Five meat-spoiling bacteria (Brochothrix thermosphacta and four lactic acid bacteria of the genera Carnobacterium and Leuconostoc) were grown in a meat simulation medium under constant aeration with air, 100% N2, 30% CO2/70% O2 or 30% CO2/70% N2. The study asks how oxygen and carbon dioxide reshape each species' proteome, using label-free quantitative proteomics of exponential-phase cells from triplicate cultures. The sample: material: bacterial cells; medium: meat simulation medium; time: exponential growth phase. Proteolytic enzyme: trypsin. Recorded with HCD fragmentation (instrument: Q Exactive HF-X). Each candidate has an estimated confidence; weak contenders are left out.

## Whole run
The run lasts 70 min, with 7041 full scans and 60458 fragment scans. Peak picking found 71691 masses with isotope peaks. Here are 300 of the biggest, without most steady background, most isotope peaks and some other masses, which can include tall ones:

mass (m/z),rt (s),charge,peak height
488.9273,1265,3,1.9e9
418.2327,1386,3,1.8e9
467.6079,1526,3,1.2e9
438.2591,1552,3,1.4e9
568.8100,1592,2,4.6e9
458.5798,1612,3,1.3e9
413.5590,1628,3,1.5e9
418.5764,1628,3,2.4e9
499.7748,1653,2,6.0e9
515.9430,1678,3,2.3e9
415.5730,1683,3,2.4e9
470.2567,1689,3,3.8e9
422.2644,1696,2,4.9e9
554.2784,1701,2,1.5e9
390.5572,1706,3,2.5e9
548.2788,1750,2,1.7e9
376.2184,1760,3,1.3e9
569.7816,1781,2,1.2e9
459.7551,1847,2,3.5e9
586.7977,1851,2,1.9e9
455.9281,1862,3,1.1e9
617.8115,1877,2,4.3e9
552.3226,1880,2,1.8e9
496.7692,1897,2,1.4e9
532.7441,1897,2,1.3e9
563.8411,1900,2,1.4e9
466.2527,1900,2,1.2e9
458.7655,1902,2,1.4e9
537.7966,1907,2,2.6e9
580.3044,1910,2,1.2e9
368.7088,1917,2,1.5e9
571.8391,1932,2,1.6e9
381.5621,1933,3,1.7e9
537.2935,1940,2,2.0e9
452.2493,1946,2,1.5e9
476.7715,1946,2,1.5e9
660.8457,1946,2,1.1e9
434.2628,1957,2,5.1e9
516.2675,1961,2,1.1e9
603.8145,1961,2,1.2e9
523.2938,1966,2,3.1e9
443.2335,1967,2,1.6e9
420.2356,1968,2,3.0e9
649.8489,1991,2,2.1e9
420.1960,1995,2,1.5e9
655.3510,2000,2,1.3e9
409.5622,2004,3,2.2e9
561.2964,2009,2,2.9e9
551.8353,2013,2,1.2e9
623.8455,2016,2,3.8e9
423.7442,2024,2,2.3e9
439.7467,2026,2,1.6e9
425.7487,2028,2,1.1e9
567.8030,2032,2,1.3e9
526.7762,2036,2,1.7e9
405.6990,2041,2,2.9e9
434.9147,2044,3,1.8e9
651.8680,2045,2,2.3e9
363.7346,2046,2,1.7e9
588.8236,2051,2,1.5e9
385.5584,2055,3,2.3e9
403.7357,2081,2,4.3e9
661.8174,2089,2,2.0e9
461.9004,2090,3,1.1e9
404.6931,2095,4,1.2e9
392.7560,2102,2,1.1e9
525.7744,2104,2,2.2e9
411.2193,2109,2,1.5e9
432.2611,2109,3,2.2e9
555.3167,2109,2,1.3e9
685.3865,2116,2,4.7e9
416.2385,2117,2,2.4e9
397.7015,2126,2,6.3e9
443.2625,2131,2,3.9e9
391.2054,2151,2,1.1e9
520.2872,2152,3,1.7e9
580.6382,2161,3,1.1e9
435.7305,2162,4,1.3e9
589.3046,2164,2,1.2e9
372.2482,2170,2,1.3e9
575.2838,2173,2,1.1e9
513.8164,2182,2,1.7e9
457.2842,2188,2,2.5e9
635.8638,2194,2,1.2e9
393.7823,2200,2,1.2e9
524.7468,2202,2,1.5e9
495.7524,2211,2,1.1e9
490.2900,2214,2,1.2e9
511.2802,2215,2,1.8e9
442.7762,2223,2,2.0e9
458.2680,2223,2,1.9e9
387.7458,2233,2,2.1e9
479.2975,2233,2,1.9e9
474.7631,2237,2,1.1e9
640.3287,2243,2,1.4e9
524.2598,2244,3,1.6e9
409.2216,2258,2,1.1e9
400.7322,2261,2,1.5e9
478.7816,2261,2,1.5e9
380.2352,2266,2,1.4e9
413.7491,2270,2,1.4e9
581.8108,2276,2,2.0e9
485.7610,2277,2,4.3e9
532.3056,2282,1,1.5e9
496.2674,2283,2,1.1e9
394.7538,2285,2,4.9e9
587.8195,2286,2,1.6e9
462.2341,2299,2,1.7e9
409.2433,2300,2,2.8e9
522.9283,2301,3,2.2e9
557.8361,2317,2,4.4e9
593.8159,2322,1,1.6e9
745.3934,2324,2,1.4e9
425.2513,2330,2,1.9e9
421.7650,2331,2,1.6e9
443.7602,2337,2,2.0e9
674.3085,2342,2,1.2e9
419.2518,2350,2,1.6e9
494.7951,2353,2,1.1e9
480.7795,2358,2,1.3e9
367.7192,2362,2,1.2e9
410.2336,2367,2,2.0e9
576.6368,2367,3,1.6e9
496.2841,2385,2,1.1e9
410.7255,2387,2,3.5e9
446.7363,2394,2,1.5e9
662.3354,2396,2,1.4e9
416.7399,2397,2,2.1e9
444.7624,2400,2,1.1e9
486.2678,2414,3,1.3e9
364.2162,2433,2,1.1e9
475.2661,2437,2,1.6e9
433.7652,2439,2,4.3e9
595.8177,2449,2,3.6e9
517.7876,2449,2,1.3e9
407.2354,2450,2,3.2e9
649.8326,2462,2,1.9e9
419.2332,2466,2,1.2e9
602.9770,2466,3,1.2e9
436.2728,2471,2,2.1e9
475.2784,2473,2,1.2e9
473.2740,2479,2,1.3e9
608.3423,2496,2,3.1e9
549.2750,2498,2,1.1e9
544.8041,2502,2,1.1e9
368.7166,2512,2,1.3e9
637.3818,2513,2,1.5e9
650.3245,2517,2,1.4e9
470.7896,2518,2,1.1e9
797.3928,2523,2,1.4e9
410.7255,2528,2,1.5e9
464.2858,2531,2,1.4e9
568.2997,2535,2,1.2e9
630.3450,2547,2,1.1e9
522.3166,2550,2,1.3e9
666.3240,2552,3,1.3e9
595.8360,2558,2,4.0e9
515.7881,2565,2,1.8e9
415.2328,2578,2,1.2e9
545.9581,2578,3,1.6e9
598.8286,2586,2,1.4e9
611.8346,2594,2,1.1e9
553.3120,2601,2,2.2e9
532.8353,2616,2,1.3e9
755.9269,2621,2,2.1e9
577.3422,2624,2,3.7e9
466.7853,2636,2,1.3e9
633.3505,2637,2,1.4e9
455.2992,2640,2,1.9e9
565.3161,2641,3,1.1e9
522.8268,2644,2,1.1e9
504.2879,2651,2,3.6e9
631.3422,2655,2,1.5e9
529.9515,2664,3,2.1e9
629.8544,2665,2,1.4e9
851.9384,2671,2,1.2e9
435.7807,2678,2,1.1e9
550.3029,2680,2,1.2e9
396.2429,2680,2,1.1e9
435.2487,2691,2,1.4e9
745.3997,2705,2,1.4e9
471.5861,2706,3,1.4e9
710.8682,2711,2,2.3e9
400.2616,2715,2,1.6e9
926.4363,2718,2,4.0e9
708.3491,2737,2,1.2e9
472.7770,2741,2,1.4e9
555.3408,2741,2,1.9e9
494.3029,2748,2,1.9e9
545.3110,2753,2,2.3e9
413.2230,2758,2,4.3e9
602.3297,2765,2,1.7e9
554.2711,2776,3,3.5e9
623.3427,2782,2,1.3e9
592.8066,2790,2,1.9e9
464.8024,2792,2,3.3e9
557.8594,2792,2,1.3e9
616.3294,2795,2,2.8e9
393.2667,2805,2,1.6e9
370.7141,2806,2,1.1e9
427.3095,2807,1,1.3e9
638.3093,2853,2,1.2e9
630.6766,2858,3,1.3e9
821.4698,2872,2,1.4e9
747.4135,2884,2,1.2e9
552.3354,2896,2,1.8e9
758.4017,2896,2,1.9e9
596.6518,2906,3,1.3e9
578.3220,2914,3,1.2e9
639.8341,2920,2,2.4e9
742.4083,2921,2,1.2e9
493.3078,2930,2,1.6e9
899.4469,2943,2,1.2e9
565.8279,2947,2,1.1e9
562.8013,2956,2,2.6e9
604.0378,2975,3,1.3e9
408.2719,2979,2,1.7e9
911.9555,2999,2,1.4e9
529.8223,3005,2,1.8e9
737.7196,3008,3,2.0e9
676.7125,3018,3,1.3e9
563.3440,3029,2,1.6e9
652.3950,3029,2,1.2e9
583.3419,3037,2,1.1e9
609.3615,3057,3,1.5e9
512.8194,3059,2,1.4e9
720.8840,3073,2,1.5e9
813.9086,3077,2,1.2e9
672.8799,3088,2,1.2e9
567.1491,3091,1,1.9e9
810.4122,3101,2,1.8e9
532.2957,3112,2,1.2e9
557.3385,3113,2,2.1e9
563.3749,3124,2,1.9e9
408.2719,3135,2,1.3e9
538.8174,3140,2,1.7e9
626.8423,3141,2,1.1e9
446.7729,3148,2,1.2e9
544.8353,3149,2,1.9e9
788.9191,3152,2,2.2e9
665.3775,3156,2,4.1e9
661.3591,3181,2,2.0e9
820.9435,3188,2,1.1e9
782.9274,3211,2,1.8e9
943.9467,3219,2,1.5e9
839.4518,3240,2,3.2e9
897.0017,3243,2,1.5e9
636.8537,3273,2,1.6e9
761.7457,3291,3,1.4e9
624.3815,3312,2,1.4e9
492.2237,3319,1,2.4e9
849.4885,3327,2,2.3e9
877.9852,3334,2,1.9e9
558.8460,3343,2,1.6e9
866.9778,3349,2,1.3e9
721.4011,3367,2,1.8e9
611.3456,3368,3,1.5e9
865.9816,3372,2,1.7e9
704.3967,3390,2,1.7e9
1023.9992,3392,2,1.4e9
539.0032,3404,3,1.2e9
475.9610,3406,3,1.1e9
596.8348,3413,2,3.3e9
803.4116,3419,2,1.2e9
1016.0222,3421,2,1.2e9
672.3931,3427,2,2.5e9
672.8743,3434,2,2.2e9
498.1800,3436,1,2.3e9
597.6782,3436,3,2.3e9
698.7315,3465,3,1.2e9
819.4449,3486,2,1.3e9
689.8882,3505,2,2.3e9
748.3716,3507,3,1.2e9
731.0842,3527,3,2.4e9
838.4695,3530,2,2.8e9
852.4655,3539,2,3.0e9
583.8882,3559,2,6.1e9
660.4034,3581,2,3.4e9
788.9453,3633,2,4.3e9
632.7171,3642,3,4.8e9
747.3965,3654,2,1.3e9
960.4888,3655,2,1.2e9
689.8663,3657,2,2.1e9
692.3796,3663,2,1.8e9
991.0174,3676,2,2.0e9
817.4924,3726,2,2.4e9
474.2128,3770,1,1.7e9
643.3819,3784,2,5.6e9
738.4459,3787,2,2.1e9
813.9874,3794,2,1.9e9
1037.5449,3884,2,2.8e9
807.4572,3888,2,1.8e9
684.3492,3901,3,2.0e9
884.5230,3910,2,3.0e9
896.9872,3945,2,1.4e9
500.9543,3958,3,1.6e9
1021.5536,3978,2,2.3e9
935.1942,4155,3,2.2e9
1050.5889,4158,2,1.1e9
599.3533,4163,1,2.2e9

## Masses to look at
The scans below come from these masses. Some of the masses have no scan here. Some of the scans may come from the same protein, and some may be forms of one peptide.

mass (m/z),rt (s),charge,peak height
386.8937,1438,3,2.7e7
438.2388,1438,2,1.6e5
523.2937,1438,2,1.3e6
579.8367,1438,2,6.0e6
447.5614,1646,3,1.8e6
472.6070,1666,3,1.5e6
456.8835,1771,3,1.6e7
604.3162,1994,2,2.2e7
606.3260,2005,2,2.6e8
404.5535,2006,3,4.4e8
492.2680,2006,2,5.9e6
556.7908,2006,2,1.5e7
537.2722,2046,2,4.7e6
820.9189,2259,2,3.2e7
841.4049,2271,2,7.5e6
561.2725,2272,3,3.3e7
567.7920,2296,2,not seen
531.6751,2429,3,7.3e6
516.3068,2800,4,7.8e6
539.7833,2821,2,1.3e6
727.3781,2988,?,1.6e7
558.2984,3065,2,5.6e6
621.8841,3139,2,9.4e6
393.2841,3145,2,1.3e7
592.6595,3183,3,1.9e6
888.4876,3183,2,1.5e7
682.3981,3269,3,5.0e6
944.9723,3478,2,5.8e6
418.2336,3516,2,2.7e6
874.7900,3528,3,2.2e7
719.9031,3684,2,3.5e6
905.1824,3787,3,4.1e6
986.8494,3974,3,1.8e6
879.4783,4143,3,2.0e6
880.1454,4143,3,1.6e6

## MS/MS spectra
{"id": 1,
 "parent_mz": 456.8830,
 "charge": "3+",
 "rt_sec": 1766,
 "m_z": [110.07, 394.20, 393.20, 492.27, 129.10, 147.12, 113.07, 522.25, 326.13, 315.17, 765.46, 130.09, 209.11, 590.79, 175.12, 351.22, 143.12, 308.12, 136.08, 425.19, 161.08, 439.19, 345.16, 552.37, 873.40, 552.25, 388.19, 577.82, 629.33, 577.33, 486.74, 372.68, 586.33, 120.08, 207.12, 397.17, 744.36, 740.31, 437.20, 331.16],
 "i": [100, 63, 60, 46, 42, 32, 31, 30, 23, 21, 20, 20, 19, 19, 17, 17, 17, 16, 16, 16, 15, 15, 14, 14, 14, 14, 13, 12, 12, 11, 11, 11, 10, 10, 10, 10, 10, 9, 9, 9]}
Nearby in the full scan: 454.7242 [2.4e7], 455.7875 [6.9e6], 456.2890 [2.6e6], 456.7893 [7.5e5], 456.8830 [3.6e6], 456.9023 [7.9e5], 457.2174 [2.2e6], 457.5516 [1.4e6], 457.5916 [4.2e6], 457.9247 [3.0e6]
Peak labels:
175.12	y1 +R
393.20	y3 +MS
492.27	y4 +V
629.33	y5 +H
315.17	y5^2
744.36	y6 +D
372.68	y6^2
873.40	y7 +E
437.20	y7^2
486.74	y8^2 +V
590.79	y10^2 +HA
394.20	y10^3
326.13	b3 +GMH
397.17	b4 +A
740.31	b7 +VED
439.19	b8^2 +H
308.12	b3-18
161.08	a2
209.11	internal HA
110.07	imm. H
Top candidate: GMHAVEDHVMSR - 99%

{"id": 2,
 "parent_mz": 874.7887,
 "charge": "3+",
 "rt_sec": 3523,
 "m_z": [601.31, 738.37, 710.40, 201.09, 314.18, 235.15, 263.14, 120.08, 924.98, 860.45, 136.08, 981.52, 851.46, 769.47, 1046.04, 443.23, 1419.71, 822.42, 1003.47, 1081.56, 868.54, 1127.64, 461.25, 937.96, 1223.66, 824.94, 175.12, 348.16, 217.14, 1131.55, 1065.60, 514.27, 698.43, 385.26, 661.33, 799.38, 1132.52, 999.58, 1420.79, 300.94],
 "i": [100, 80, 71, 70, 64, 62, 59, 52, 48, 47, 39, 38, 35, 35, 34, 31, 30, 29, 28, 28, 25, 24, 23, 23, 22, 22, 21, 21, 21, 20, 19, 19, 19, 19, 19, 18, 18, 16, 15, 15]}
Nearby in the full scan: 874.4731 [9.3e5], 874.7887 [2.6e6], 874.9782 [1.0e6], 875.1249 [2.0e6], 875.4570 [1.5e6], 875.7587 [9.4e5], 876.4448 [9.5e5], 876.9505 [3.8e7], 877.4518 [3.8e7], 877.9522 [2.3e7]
Peak labels:
175.12	y1 +R
601.31	y5
738.37	y6 +H
851.46	y7 +I
1065.60	y9 +TL
1223.66	y11 +SA
710.40	y13^2 +PV
824.94	y15^2 +ND
860.45	y16^2 +A
924.98	y17^2 +E
981.52	y18^2 +L
1046.04	y19^2 +E
1081.56	y20^2 +A
201.09	b2 +EA
314.18	b3 +L
461.25	b4 +F
661.33	b6 +AE
443.23	b4-18
514.27	b5-18
348.16	internal FAE
120.08	imm. F
Top candidate: EALFAELEANDPVSATLIHPNNTR - 99%

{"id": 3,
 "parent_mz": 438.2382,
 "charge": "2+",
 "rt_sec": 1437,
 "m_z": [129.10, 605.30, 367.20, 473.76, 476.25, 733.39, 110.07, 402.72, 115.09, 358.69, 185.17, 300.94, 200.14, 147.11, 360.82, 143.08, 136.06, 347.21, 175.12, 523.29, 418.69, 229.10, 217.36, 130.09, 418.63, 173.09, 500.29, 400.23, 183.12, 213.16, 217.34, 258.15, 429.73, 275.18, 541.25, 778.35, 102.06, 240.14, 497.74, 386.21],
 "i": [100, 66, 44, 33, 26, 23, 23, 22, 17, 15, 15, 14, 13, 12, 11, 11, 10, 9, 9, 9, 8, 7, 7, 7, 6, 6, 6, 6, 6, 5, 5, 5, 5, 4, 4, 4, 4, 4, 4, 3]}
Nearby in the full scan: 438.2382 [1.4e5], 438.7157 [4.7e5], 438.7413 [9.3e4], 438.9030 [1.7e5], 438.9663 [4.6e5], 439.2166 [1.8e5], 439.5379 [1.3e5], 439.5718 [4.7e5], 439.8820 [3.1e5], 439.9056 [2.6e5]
Peak labels:
175.12	y1 +R
347.21	y3 +AT
476.25	y4 +E
605.30	y5 +E
733.39	y6 +K
367.20	y6^2
402.72	y7^2 +A
143.08	b2 +AA
400.23	b4 +KE
358.69	y6-17^2
115.09	a2
429.73	prec-17^2
173.09	internal AT
200.14	internal AK
240.14	internal KE-18
258.15	internal KE
102.06	imm. E
Top candidate: AAKEEATR - 99%

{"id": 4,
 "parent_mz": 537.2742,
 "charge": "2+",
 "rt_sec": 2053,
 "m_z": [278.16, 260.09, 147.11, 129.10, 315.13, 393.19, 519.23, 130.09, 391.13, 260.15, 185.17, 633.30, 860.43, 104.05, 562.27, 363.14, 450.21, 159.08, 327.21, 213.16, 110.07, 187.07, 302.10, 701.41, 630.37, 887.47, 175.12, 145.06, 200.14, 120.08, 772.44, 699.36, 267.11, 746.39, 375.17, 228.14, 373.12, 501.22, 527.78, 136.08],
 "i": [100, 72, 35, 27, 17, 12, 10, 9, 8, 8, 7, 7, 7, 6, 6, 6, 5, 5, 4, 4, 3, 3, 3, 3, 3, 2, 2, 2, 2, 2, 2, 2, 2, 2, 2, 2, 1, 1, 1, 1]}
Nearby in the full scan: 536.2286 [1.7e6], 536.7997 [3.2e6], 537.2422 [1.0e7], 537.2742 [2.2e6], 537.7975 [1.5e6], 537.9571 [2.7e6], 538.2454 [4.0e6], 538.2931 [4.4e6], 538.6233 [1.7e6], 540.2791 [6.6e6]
Peak labels:
175.12	y1 +R
630.37	y5
701.41	y6 +A
772.44	y7 +A
887.47	y8 +D
187.07	b2 +DA
302.10	b3 +D
159.08	a2
Top candidate: DADAANEVIR - 90%

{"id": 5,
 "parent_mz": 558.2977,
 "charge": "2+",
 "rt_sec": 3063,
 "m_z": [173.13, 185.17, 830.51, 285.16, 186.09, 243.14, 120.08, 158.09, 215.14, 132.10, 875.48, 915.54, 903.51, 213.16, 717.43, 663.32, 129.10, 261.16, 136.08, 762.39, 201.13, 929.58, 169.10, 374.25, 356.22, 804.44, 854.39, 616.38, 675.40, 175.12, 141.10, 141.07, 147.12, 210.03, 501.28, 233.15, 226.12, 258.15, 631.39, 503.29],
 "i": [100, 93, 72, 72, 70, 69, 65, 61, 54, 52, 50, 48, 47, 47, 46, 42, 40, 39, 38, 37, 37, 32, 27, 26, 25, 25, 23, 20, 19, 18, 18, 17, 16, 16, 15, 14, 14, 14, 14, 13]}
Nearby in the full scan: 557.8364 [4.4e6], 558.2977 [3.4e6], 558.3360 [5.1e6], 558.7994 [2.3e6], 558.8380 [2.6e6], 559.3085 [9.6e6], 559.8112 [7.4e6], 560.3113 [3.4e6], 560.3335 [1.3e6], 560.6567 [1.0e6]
Peak labels:
132.10	y1 +L
233.15	y2 +T
501.28	y8^2
215.14	y2-18
Top candidate: NPLKWEDTL - 90%

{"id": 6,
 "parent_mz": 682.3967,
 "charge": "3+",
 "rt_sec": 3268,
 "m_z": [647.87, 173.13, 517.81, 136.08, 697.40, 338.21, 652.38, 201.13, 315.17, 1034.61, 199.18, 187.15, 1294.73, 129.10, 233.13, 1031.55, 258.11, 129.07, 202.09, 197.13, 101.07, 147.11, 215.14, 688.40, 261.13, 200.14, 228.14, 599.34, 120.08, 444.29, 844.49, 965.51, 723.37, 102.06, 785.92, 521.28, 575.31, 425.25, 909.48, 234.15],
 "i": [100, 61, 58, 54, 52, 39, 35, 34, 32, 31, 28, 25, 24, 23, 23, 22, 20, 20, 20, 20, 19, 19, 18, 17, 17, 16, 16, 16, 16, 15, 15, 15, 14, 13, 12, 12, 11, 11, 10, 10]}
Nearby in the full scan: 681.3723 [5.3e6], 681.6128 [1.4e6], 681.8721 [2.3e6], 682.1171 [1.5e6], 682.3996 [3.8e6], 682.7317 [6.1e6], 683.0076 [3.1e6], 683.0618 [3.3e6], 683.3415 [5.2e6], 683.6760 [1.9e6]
Peak labels:
147.11	y1 +K
234.15	y2 +S
444.29	y4 +PI
1034.61	y9
517.81	y9^2
599.34	y10^2 +Y
1294.73	y11 +P
647.87	y11^2
697.40	y12^2 +V
338.21	b3 +[Gln->pyro-Glu]-QIL
425.25	b4 +S
652.38	b6 +NI
129.10	y1-18
688.40	y12-18^2
521.28	b5-18
197.13	a2
173.13	internal LS-28
200.14	internal NI-28
201.13	internal LS
202.09	internal SN
228.14	internal NI
233.13	internal PY-28
261.13	internal PY
315.17	internal LSN
101.07	imm. Q
102.06	imm. E
136.08	imm. Y
Top candidate: [Gln->pyro-Glu]-QILSNIVPYPEHVKPISK - 90%

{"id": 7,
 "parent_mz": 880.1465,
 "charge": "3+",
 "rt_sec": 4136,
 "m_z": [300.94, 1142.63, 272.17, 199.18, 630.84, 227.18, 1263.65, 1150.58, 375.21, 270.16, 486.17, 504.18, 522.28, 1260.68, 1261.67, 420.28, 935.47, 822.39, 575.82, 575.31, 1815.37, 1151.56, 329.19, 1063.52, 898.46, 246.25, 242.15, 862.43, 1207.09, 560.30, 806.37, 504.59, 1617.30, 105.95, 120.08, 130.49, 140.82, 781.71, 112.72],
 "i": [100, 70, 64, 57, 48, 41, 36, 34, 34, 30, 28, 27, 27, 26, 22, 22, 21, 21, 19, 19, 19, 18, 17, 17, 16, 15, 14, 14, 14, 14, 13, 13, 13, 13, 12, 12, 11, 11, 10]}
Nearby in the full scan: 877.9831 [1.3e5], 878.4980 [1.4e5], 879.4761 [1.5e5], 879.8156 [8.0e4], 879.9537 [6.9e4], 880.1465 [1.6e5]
Peak labels:
375.21	y3 +PMK
522.28	y4 +F
822.39	y7 +NAD
935.47	y8 +I
1063.52	y9 +Q
1150.58	y10 +S
1263.65	y11 +L
227.18	b2 +II
1260.68	b11
630.84	b11^2
199.18	a2
329.19	internal LSQ
120.08	imm. F
Top candidate: IILDPHTEVNQILSQINADFPMK at M+2 - 90%

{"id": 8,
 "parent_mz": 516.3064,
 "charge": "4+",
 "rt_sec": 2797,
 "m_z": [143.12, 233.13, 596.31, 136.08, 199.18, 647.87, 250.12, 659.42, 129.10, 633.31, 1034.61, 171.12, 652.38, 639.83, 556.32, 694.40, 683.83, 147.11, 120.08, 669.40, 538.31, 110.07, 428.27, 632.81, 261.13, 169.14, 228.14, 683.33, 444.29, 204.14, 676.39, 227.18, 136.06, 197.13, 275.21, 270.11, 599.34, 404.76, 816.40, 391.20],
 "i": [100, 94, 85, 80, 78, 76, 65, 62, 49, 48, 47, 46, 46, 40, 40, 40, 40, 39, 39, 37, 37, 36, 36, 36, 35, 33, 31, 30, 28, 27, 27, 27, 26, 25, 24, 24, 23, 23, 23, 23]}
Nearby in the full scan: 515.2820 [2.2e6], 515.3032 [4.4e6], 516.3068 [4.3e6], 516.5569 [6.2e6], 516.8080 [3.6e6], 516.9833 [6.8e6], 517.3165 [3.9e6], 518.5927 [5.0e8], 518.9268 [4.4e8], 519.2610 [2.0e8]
Compared with scan 6, the neutral mass is about 17.03 Da heavier. Recurring here: that scan's y1, y4, y9, y10^2 and y11^2. Shifted by that mass: scan 6's b6 to 669.40.
Peak labels:
147.11	y1 +K
444.29	y4 +PIS
404.76	y7^2 +HVK
1034.61	y9 +PE
599.34	y10^2 +Y
647.87	y11^2 +P
556.32	b5
669.40	b6 +I
129.10	y1-18
538.31	b5-18
652.38	b6-17
110.07	imm. H
136.08	imm. Y
Top candidate: QILSNIVPYPEHVKPISK - 90%

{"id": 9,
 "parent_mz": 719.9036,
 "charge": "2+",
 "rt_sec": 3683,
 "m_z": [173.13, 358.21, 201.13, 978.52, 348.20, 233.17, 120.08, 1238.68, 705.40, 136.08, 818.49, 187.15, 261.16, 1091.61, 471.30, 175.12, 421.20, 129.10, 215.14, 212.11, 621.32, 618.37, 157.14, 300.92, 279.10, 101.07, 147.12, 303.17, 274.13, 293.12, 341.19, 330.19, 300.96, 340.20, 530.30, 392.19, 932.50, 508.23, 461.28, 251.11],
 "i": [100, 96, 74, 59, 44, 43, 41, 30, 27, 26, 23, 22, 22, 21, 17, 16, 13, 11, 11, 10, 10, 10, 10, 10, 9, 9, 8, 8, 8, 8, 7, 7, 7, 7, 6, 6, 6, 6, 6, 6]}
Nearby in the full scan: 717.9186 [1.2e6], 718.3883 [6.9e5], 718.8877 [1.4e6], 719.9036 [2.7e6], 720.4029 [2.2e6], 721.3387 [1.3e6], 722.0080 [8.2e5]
Peak labels:
147.12	y1 +K
261.16	y2 +N
358.21	y3 +P
471.30	y4 +L
618.37	y5 +F
705.40	y6 +S
818.49	y7 +L
978.52	y8 +C[Carbamidomethyl]
1091.61	y9 +I
1238.68	y10 +F
201.13	b2 +TV
348.20	b3 +F
461.28	b4 +I
621.32	b5 +C[Carbamidomethyl]
129.10	y1-18
340.20	y3-18
341.19	y3-17
330.19	b3-18
173.13	a2
212.11	internal PN
274.13	internal IC[Carbamidomethyl]
421.20	internal FIC[Carbamidomethyl]
508.23	internal C[Carbamidomethyl]LSF
120.08	imm. F
Top candidate: TVFIC[Carbamidomethyl]LSFLPNK - 99%

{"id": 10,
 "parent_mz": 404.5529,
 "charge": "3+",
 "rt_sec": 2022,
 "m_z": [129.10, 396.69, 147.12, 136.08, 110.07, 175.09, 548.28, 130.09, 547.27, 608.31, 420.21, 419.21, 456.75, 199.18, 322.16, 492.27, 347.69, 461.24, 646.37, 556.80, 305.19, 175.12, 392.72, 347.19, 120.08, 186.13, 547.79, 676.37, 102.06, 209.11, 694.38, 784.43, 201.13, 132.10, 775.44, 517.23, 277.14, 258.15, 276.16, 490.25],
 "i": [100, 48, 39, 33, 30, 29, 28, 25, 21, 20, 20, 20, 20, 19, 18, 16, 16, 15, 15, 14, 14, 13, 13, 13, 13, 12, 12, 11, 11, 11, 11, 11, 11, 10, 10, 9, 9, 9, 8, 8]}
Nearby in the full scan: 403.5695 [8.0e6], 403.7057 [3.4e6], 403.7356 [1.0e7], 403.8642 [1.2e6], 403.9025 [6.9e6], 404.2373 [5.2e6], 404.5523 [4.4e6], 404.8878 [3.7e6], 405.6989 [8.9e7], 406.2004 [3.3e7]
Peak labels:
147.12	y1 +K
305.19	y3 +SA
420.21	y4 +D
775.44	y7 +ELI
456.75	y8^2 +H
492.27	y9^2 +A
556.80	y10^2 +E
129.10	y1-18
130.09	y1-17
258.15	y5-18^2
547.79	y10-18^2
548.28	y10-17^2
419.21	b4-18
201.13	a2
102.06	imm. E
110.07	imm. H
Top candidate: VEAHELIDSAK - 99%

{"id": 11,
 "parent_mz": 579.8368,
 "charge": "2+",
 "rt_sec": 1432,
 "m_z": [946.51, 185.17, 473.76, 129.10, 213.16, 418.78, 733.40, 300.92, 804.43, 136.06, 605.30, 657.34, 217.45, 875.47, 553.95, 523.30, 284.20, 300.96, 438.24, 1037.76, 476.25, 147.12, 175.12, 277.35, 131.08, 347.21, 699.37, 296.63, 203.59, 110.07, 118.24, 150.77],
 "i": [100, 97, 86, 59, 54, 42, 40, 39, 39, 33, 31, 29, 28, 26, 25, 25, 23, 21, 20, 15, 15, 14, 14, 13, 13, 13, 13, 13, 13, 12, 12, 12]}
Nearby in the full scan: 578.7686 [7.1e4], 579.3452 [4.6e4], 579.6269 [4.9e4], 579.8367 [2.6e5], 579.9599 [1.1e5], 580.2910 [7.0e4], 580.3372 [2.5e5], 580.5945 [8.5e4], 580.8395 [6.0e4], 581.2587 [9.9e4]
Relative to scan 3, this peptide measures about 283.20 Da heavier. The two peak together, so the shorter may have broken off the longer in the ion source. The peaks in common include scan 3's y1, y3, y4, y5 and y6.
Peak labels:
175.12	y1 +R
347.21	y3 +AT
476.25	y4 +E
605.30	y5 +E
733.40	y6 +K
804.43	y7 +A
875.47	y8 +A
438.24	y8^2
946.51	y9 +A
473.76	y9^2
523.30	y10^2 +V
213.16	b2 +IV
284.20	b3 +A
185.17	a2
Top candidate: IVAAAKEEATR - 99%

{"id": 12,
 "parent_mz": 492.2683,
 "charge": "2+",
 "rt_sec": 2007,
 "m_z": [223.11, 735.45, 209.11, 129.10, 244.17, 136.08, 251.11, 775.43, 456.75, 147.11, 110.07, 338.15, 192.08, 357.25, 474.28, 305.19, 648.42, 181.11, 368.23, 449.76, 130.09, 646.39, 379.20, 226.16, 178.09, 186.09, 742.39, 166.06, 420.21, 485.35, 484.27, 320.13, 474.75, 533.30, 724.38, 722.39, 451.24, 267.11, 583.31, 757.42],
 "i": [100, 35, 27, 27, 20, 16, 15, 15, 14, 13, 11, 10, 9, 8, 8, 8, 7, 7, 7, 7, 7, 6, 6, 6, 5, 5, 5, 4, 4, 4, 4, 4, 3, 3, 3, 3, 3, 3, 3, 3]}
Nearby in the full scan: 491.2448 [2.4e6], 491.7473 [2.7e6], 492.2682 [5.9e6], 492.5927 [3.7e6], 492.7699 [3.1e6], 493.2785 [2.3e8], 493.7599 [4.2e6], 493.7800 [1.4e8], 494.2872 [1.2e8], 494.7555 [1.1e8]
Relative to scan 10, this peptide measures about 228.11 Da lighter. The two peak together, so the shorter may have broken off the longer in the ion source. Shared peaks include scan 10's y1, y3, y4, y7 and y8^2.
Peak labels:
147.11	y1 +K
305.19	y3 +SA
420.21	y4 +D
533.30	y5 +I
646.39	y6 +L
775.43	y7 +E
456.75	y8^2 +H
209.11	b2 +AH
338.15	b3 +E
451.24	b4 +L
129.10	y1-18
130.09	y1-17
757.42	y7-18
181.11	a2
110.07	imm. H
Top candidate: AHELIDSAK - 99%

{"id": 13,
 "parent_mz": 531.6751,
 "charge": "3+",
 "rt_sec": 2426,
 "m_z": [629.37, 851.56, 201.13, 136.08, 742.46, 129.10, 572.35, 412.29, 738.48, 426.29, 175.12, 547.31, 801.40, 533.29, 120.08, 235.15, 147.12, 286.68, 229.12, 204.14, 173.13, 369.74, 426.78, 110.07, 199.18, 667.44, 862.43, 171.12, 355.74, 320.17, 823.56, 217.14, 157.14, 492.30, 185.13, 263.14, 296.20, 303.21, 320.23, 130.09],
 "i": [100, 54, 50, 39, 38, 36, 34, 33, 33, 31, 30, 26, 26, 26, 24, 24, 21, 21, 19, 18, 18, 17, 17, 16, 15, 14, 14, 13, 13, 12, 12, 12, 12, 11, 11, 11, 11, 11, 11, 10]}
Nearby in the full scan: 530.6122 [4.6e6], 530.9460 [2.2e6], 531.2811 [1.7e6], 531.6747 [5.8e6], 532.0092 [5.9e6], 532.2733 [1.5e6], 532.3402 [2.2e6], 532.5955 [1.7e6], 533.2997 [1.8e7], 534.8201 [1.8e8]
Peak labels:
147.12	y1 +K
204.14	y2 +G
303.21	y3 +V
572.35	y6 +PTA
286.68	y6^2
629.37	y7 +G
742.46	y8 +I
667.44	b6
738.48	b7 +A
369.74	b7^2
851.56	b8 +L
129.10	y1-18
130.09	y1-17
823.56	a8
157.14	internal AL-28
171.12	internal VA
185.13	internal AL
296.20	internal PVV
Top candidate: SKRPVVALIGPTAVGK - 99%

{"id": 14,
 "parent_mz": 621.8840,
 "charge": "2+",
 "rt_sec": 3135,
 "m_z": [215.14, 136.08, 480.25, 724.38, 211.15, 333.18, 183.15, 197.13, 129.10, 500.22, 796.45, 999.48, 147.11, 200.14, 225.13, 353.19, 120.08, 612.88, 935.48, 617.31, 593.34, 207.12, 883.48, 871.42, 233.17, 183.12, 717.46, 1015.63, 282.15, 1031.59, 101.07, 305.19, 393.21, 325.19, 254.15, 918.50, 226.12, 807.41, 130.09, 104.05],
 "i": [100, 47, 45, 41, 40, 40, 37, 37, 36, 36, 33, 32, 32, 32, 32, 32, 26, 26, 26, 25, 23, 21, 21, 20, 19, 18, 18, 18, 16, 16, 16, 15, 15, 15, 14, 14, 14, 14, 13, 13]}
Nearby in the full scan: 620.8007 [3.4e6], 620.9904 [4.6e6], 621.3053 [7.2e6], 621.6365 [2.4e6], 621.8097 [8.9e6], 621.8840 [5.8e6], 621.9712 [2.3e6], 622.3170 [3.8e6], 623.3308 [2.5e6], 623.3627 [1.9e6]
Peak labels:
147.11	y1 +K
305.19	y3 +AS
717.46	y7
1015.63	y10 +ANL
130.09	y1-17
282.15	b3-17
101.07	a1
200.14	a2
612.88	prec-18^2
Top candidate: QVANLSVLIASK - 40%; or other - 60%

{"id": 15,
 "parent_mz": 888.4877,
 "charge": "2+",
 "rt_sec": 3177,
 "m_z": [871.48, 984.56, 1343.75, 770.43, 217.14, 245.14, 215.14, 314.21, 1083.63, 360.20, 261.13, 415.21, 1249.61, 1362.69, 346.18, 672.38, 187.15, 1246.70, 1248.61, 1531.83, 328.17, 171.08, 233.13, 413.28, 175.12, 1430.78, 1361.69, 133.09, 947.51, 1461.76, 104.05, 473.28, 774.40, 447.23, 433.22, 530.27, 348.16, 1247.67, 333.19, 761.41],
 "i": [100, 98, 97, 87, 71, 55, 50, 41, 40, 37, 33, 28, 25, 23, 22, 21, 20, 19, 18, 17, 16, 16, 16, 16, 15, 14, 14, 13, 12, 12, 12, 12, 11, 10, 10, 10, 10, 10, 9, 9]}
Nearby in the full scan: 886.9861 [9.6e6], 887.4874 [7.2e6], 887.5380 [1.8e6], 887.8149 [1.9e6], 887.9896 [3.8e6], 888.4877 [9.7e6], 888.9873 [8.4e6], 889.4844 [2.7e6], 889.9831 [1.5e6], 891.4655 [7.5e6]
Peak labels:
175.12	y1 +R
770.43	y6
871.48	y7 +T
984.56	y8 +I
1083.63	y9 +V
1246.70	y10 +Y
1343.75	y11 +P
672.38	y11^2
1430.78	y12 +S
1531.83	y13 +T
245.14	b2 +MI
346.18	b3 +T
433.22	b4 +S
530.27	b5 +P
328.17	b3-18
415.21	b4-18
774.40	b7-18
217.14	a2
187.15	internal IT-28
215.14	internal IT
233.13	internal PY-28
261.13	internal PY
314.21	internal VIT
348.16	internal SPY
360.20	internal PYV
447.23	internal SPYV
473.28	internal PYVI
104.05	imm. M
Top candidate: MITSPYVITPEQLQR - 99%

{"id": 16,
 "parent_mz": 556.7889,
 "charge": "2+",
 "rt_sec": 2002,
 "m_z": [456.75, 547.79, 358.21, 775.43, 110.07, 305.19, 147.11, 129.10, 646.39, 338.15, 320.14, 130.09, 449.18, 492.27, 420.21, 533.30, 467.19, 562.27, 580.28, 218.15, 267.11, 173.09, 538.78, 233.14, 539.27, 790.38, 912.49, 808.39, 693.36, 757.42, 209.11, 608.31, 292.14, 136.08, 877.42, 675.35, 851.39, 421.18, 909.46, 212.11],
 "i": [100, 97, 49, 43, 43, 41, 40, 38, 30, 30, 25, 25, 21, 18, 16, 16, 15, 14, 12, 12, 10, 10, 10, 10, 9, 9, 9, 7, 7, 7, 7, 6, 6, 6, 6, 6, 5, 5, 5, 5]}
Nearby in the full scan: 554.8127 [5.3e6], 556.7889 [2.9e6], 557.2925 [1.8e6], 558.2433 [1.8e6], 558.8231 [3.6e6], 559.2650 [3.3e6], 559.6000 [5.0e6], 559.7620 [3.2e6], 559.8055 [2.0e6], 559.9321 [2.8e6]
Compared with scan 10, the neutral mass is about 99.07 Da lighter. The two peak together, so the shorter may have broken off the longer in the ion source. The peaks in common include that scan's y1, y3, y4, y7, y8^2 and y9^2.
Peak labels:
147.11	y1 +K
218.15	y2 +A
305.19	y3 +S
420.21	y4 +D
533.30	y5 +I
646.39	y6 +L
775.43	y7 +E
912.49	y8 +H
456.75	y8^2
492.27	y9^2 +A
338.15	b3 +EAH
467.19	b4 +E
580.28	b5 +L
693.36	b6 +I
808.39	b7 +D
129.10	y1-18
130.09	y1-17
757.42	y7-18
320.14	b3-18
449.18	b4-18
562.27	b5-18
675.35	b6-18
790.38	b7-18
877.42	b8-18
173.09	a2
547.79	prec-18^2
209.11	internal AH
267.11	internal HE
110.07	imm. H
Top candidate: EAHELIDSAK - 99%

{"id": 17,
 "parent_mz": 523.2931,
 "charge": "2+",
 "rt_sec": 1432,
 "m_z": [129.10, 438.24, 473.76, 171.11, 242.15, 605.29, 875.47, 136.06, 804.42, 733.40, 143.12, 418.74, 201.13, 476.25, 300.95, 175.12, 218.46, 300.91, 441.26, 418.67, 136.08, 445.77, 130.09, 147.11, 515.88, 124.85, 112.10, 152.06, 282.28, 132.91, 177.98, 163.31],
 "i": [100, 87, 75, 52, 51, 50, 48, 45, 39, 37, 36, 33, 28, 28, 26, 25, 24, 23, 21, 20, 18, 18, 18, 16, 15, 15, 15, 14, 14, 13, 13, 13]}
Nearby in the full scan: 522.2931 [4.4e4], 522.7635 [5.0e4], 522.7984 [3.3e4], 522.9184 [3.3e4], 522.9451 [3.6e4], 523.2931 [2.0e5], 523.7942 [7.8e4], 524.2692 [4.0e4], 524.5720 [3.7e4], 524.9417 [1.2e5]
Against scan 11, this peptide measures about 113.09 Da lighter. The two peak together, so the shorter may have broken off the longer in the ion source. Recurring here: that scan's y1, y4, y5, y6, y7, y8, y8^2 and y9^2. Moved by the same mass: scan 11's b3 to 171.11 (b2 here).
Peak labels:
175.12	y1 +R
476.25	y4 +EAT
605.29	y5 +E
733.40	y6 +K
804.42	y7 +A
875.47	y8 +A
438.24	y8^2
473.76	y9^2 +A
171.11	b2 +VA
242.15	b3 +A
143.12	a2
Top candidate: VAAAKEEATR - 99%

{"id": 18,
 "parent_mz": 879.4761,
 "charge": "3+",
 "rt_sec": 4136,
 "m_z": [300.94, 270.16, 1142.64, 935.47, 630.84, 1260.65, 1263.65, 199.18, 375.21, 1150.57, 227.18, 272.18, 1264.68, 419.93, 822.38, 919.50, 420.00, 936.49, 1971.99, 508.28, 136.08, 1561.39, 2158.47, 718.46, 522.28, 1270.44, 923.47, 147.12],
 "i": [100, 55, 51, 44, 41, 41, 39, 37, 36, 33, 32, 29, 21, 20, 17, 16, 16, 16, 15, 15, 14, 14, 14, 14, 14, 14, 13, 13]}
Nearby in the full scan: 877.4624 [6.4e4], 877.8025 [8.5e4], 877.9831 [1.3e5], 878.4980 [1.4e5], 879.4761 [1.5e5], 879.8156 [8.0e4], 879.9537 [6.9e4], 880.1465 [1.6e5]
Peak labels:
147.12	y1 +K
375.21	y3 +PM
522.28	y4 +F
822.38	y7 +NAD
935.47	y8 +I
1150.57	y10 +SQ
1263.65	y11 +L
227.18	b2 +II
919.50	b8
1260.65	b11 +VNQ
630.84	b11^2
199.18	a2
Top candidate: IILDPHTEVNQILSQINADFPMK - 90%

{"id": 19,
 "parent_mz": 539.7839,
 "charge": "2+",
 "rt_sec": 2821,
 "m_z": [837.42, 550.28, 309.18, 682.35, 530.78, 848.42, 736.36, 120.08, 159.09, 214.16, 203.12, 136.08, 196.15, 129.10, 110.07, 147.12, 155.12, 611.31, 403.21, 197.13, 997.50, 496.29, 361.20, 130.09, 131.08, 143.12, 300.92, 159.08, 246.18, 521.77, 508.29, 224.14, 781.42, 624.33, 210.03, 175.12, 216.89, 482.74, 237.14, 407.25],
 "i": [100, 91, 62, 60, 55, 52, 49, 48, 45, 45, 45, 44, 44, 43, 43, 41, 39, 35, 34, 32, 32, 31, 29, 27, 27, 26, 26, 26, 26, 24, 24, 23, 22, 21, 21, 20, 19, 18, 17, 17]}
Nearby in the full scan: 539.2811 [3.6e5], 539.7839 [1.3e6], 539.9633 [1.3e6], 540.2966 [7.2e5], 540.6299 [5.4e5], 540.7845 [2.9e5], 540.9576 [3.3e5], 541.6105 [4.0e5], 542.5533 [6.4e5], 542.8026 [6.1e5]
Peak labels:
175.12	y1 +R
403.21	y3 +NN
550.28	y4 +F
736.36	y5 +W
224.14	b2-18
214.16	a2
530.78	prec-18^2
120.08	imm. F
159.09	imm. W
Top candidate: QLTWFNNR - 95%

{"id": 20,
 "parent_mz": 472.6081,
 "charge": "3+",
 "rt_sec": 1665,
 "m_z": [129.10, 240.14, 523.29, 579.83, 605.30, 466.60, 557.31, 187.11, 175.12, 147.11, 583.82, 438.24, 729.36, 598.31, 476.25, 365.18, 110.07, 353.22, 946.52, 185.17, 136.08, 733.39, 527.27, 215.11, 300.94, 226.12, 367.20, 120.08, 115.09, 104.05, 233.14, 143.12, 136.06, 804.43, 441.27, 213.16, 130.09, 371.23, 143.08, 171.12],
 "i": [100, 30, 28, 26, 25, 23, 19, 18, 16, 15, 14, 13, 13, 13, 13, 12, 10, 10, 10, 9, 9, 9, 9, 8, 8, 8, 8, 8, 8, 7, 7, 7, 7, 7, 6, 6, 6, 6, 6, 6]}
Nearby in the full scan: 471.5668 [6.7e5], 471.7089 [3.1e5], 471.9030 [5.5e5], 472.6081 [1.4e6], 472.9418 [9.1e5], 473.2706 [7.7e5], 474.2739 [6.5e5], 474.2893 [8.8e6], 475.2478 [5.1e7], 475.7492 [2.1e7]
Relative to scan 11, this peptide measures about 257.14 Da heavier. The peaks in common include scan 11's y1, y4, y5, y6, y7, y8^2, y9 and y10^2.
Peak labels:
175.12	y1 +R
476.25	y4 +EAT
605.30	y5 +E
733.39	y6 +K
367.20	y6^2
804.43	y7 +A
438.24	y8^2 +A
946.52	y9 +A
523.29	y10^2 +V
579.83	y11^2 +I
371.23	b3 +EKI
240.14	b2-18
353.22	b3-18
466.60	prec-18^3
Top candidate: EKIVAAAKEEATR - 99%

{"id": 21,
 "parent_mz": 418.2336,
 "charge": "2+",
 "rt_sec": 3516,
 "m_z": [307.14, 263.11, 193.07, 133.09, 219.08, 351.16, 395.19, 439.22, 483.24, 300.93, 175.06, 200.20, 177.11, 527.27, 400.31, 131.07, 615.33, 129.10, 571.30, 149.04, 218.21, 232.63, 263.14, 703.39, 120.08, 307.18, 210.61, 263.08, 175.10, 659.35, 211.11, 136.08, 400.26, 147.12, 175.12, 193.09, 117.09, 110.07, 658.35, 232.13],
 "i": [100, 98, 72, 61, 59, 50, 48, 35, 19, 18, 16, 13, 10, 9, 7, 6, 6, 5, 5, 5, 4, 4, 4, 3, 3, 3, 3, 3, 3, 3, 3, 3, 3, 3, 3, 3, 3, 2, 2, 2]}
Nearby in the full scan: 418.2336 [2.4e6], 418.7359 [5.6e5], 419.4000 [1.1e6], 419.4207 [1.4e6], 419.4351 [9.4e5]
Peak labels: none made
Top candidate: not identified

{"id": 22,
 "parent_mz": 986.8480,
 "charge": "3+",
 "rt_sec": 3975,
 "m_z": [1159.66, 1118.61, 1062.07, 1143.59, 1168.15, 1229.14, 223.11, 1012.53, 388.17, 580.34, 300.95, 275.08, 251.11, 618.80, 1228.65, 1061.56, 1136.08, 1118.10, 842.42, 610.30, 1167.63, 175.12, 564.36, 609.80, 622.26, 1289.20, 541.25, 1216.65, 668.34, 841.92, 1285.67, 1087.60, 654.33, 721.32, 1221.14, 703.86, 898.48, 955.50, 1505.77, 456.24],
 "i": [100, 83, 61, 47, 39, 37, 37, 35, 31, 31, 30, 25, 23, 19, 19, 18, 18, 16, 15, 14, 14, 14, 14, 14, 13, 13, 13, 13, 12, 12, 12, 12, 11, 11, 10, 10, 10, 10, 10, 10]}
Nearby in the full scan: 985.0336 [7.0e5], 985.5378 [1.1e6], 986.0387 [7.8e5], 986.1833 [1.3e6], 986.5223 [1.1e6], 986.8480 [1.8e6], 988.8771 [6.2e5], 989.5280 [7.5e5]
Peak labels:
175.12	y1 +R
564.36	y4 +YLL
841.92	y14^2
251.11	b2 +SY
622.26	b5 +ENQ
721.32	b6 +V
1143.59	b10-18
223.11	a2
842.42	y14^2 M+1
Top candidate: SYENQVIVN[Deamidated]LISSQIDADRMDYLLR at M+2 - 60%; or SYENQVIVNLISSQ[Deamidated]IDADRMDYLLR at M+2 - 25%

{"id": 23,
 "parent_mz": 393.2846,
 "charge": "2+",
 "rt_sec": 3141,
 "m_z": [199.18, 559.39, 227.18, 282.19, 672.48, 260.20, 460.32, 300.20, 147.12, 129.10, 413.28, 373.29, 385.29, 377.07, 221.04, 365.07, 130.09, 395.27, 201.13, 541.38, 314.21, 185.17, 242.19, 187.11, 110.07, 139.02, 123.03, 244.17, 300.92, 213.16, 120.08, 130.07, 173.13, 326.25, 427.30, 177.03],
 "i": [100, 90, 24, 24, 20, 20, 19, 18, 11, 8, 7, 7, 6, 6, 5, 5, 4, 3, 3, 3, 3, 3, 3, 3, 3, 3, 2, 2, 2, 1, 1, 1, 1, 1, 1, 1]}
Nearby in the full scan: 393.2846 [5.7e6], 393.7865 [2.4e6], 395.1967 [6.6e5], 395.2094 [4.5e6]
Peak labels:
147.12	y1 +K
260.20	y2 +L
373.29	y3 +L
460.32	y4 +S
559.39	y5 +V
672.48	y6 +I
227.18	b2 +LI
326.25	b3 +V
413.28	b4 +S
129.10	y1-18
130.09	y1-17
242.19	y2-18
541.38	y5-18
395.27	b4-18
199.18	a2
385.29	a4
173.13	internal SL-28
185.17	internal IV-28
187.11	internal VS
201.13	internal SL
213.16	internal IV
282.19	internal IVS-18
300.20	internal IVS
314.21	internal SLL
Top candidate: LIVSLLK - 95%

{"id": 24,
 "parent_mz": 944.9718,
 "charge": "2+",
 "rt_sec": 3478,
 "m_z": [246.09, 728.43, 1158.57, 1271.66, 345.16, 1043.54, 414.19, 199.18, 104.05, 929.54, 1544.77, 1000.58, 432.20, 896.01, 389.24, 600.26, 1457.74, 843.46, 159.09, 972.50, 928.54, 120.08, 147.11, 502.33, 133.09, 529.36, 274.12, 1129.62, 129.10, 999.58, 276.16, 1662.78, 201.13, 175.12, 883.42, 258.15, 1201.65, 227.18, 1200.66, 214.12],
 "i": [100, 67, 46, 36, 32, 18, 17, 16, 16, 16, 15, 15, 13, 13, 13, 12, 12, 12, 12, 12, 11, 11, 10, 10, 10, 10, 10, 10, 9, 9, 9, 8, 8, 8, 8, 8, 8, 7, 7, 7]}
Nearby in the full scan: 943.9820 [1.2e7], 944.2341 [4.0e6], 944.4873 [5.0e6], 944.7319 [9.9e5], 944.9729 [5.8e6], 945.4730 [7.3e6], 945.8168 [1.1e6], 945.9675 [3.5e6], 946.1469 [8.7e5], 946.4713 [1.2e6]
Peak labels:
147.11	y1 +K
276.16	y2 +E
389.24	y3 +L
502.33	y4 +L
728.43	y6 +PE
843.46	y7 +D
972.50	y8 +E
1043.54	y9 +A
1158.57	y10 +D
1271.66	y11 +L
1457.74	y12 +W
1544.77	y13 +S
246.09	b2 +MN
345.16	b3 +V
432.20	b4 +S
129.10	y1-18
258.15	y2-18
414.19	b4-18
600.26	b5-18
199.18	internal LL-28
214.12	internal NV
227.18	internal LL
274.12	internal SW
104.05	imm. M
159.09	imm. W
Top candidate: MNVSWLDAEDPELLEK - 99%

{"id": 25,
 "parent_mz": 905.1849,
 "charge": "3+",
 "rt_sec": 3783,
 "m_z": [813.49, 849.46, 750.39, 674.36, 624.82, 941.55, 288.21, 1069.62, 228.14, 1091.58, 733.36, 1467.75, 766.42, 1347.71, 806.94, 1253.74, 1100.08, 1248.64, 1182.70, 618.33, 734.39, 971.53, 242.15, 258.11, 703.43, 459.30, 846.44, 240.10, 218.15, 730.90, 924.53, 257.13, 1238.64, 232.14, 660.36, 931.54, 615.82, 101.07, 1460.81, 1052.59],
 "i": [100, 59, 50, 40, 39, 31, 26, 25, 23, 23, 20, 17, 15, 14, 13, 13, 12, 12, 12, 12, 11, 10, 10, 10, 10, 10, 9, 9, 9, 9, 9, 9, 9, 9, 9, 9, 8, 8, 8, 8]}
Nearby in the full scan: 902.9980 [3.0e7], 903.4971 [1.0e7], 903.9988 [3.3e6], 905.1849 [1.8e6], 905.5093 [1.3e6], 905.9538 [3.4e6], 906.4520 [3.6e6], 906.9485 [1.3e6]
Peak labels:
288.21	y2 +LR
813.49	y7
941.55	y8 +Q
1069.62	y9 +Q
1182.70	y10 +L
1253.74	y11 +A
258.11	b2 +EQ
1248.64	b10
624.82	b10^2
1347.71	b11 +V
674.36	b11^2
730.90	b12^2 +I
766.42	b13^2 +A
924.53	y8-17
1052.59	y9-17
240.10	b2-18
615.82	b10-18^2
242.15	internal QL
257.13	internal QQ
101.07	imm. Q
Top candidate: EQQLEQHIIEVIALQQPVTLDLR - 90%

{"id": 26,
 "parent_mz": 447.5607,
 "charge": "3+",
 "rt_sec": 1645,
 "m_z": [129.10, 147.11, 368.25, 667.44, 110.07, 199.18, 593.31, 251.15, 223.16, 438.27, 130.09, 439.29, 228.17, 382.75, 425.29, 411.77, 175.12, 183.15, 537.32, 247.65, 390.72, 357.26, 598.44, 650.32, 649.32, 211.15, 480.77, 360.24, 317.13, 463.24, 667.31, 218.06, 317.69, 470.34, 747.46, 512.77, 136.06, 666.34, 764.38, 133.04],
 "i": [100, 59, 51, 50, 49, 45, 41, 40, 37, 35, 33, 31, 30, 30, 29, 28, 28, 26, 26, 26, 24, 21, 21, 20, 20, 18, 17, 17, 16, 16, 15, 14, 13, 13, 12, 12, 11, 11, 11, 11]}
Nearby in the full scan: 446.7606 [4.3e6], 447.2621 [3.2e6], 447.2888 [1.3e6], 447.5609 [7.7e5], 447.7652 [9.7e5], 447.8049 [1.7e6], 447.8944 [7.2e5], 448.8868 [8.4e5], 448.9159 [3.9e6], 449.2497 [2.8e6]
Peak labels: none made
Top candidate: unassigned

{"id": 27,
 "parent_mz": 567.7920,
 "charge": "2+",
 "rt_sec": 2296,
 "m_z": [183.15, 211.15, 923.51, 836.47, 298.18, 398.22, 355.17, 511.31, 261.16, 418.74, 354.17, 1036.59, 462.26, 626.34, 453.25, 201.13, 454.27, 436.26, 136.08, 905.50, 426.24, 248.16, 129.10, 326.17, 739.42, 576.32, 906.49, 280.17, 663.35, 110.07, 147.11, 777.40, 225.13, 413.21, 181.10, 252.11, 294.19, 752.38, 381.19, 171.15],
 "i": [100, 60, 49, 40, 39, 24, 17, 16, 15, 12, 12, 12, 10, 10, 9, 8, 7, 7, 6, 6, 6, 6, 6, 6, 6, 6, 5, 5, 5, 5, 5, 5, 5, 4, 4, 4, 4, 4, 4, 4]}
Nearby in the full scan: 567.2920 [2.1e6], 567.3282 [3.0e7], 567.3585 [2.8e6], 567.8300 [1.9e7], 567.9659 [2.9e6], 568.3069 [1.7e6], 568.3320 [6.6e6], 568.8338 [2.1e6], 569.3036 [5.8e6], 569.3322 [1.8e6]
Peak labels:
147.11	y1 +K
248.16	y2 +T
Top candidate: ENTNGWAITK at M+1 - 25%; or other - 75%

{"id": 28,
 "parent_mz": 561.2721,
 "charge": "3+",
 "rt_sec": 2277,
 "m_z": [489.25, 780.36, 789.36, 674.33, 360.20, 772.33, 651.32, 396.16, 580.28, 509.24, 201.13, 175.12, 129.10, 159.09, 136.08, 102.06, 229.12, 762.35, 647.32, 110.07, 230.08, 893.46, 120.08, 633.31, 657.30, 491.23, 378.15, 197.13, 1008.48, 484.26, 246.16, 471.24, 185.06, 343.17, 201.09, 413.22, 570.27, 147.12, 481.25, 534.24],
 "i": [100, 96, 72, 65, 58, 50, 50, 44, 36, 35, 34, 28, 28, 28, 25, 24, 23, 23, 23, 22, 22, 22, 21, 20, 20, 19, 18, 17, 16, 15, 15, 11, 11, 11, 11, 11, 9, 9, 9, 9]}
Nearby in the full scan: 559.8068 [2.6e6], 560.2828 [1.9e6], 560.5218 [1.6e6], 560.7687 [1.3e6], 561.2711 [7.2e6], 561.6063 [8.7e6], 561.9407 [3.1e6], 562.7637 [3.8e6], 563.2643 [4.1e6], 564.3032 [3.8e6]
Peak labels:
175.12	y1 +R
246.16	y2 +A
360.20	y3 +N
489.25	y4 +E
674.33	y6 +NA
789.36	y7 +D
396.16	b3 +EEH
509.24	b4 +I
580.28	b5 +A
651.32	b6 +A
780.36	b7 +E
1008.48	b9 +ID
343.17	y3-17
471.24	y4-18
657.30	y6-17
772.33	y7-17
378.15	b3-18
491.23	b4-18
633.31	b6-18
762.35	b7-18
102.06	a1
481.25	a4
201.09	internal AE
201.13	internal ID-28
229.12	internal ID
230.08	internal DN
110.07	imm. H
Top candidate: EEHIAAEIDNAENAR - 99%

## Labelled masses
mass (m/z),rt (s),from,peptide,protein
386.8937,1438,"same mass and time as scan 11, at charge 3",IVAAAKEEATR,atpF
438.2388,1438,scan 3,AAKEEATR,atpF
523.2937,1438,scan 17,VAAAKEEATR,atpF
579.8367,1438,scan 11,IVAAAKEEATR,atpF
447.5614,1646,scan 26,not assigned,-
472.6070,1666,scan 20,EKIVAAAKEEATR,atpF
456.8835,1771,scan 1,GMHAVEDHVMSR,ywfO
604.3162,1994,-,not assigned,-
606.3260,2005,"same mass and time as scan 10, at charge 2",VEAHELIDSAK,atpF
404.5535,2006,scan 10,VEAHELIDSAK,atpF
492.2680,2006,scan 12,AHELIDSAK,atpF
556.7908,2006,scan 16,EAHELIDSAK,atpF
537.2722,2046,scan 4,DADAANEVIR,phoU
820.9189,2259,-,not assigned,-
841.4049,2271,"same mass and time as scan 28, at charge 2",EEHIAAEIDNAENAR,atpF
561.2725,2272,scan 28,EEHIAAEIDNAENAR,atpF
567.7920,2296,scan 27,ENTNGWAITK at M+1 (only a guess),"ywfO, if the peptide is right"
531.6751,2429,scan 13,SKRPVVALIGPTAVGK,miaA
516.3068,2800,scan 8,QILSNIVPYPEHVKPISK,phoU
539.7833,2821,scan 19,QLTWFNNR,miaA
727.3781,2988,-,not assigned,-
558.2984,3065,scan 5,NPLKWEDTL,yqeG
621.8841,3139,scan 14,QVANLSVLIASK (only a guess),"atpF, if the peptide is right"
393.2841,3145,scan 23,LIVSLLK,yqeG
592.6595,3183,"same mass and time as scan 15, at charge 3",MITSPYVITPEQLQR,yqeG
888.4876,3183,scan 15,MITSPYVITPEQLQR,yqeG
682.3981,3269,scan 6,[Gln->pyro-Glu]-QILSNIVPYPEHVKPISK,phoU
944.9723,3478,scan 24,MNVSWLDAEDPELLEK,miaA
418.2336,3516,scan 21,not assigned,-
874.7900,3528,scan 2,EALFAELEANDPVSATLIHPNNTR,miaA
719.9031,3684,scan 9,TVFIC[Carbamidomethyl]LSFLPNK,Phospholipase A2-like central domain-containing protein (A0A2X0RXP2)
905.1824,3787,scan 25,EQQLEQHIIEVIALQQPVTLDLR,phoU
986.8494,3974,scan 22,SYENQVIVN[Deamidated]LISSQIDADRMDYLLR at M+2 (uncertain),ywfO
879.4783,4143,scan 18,IILDPHTEVNQILSQINADFPMK,ywfO
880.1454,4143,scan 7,IILDPHTEVNQILSQINADFPMK at M+2,ywfO

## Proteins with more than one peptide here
- Scans 1, 7, 18 and 22: 3 peptides of HD domain-containing protein (ywfO, A0A1D2L269). These scans cover residues 127-149, 157-181 and 215-226 of its 436 residues. Scan 27 may belong here too.
- Scans 2, 13, 19 and 24: 4 peptides of tRNA dimethylallyltransferase (miaA, A0A2X0QGZ7). These scans cover residues 2-17, 137-160 and 271-294 of its 310 residues.
- Scans 3, 10, 11, 12, 16, 17, 20 and 28: 8 peptides of ATP synthase subunit b (atpF, A0A2X0QP91). These scans cover residues 49-63, 82-92 and 100-112 of its 172 residues. Scan 14 may belong here too.
- Scans 4, 6, 8 and 25: 3 peptides of Phosphate-specific transport system accessory protein PhoU (phoU, A0A1D2LIX4). These scans cover residues 40-49, 58-80 and 167-184 of its 221 residues.
- Scans 5, 15 and 23: 3 peptides of Putative phosphatase (yqeG, A0A2X0S1L9). These scans cover residues 10-24, 156-162 and 165-173 of its 173 residues.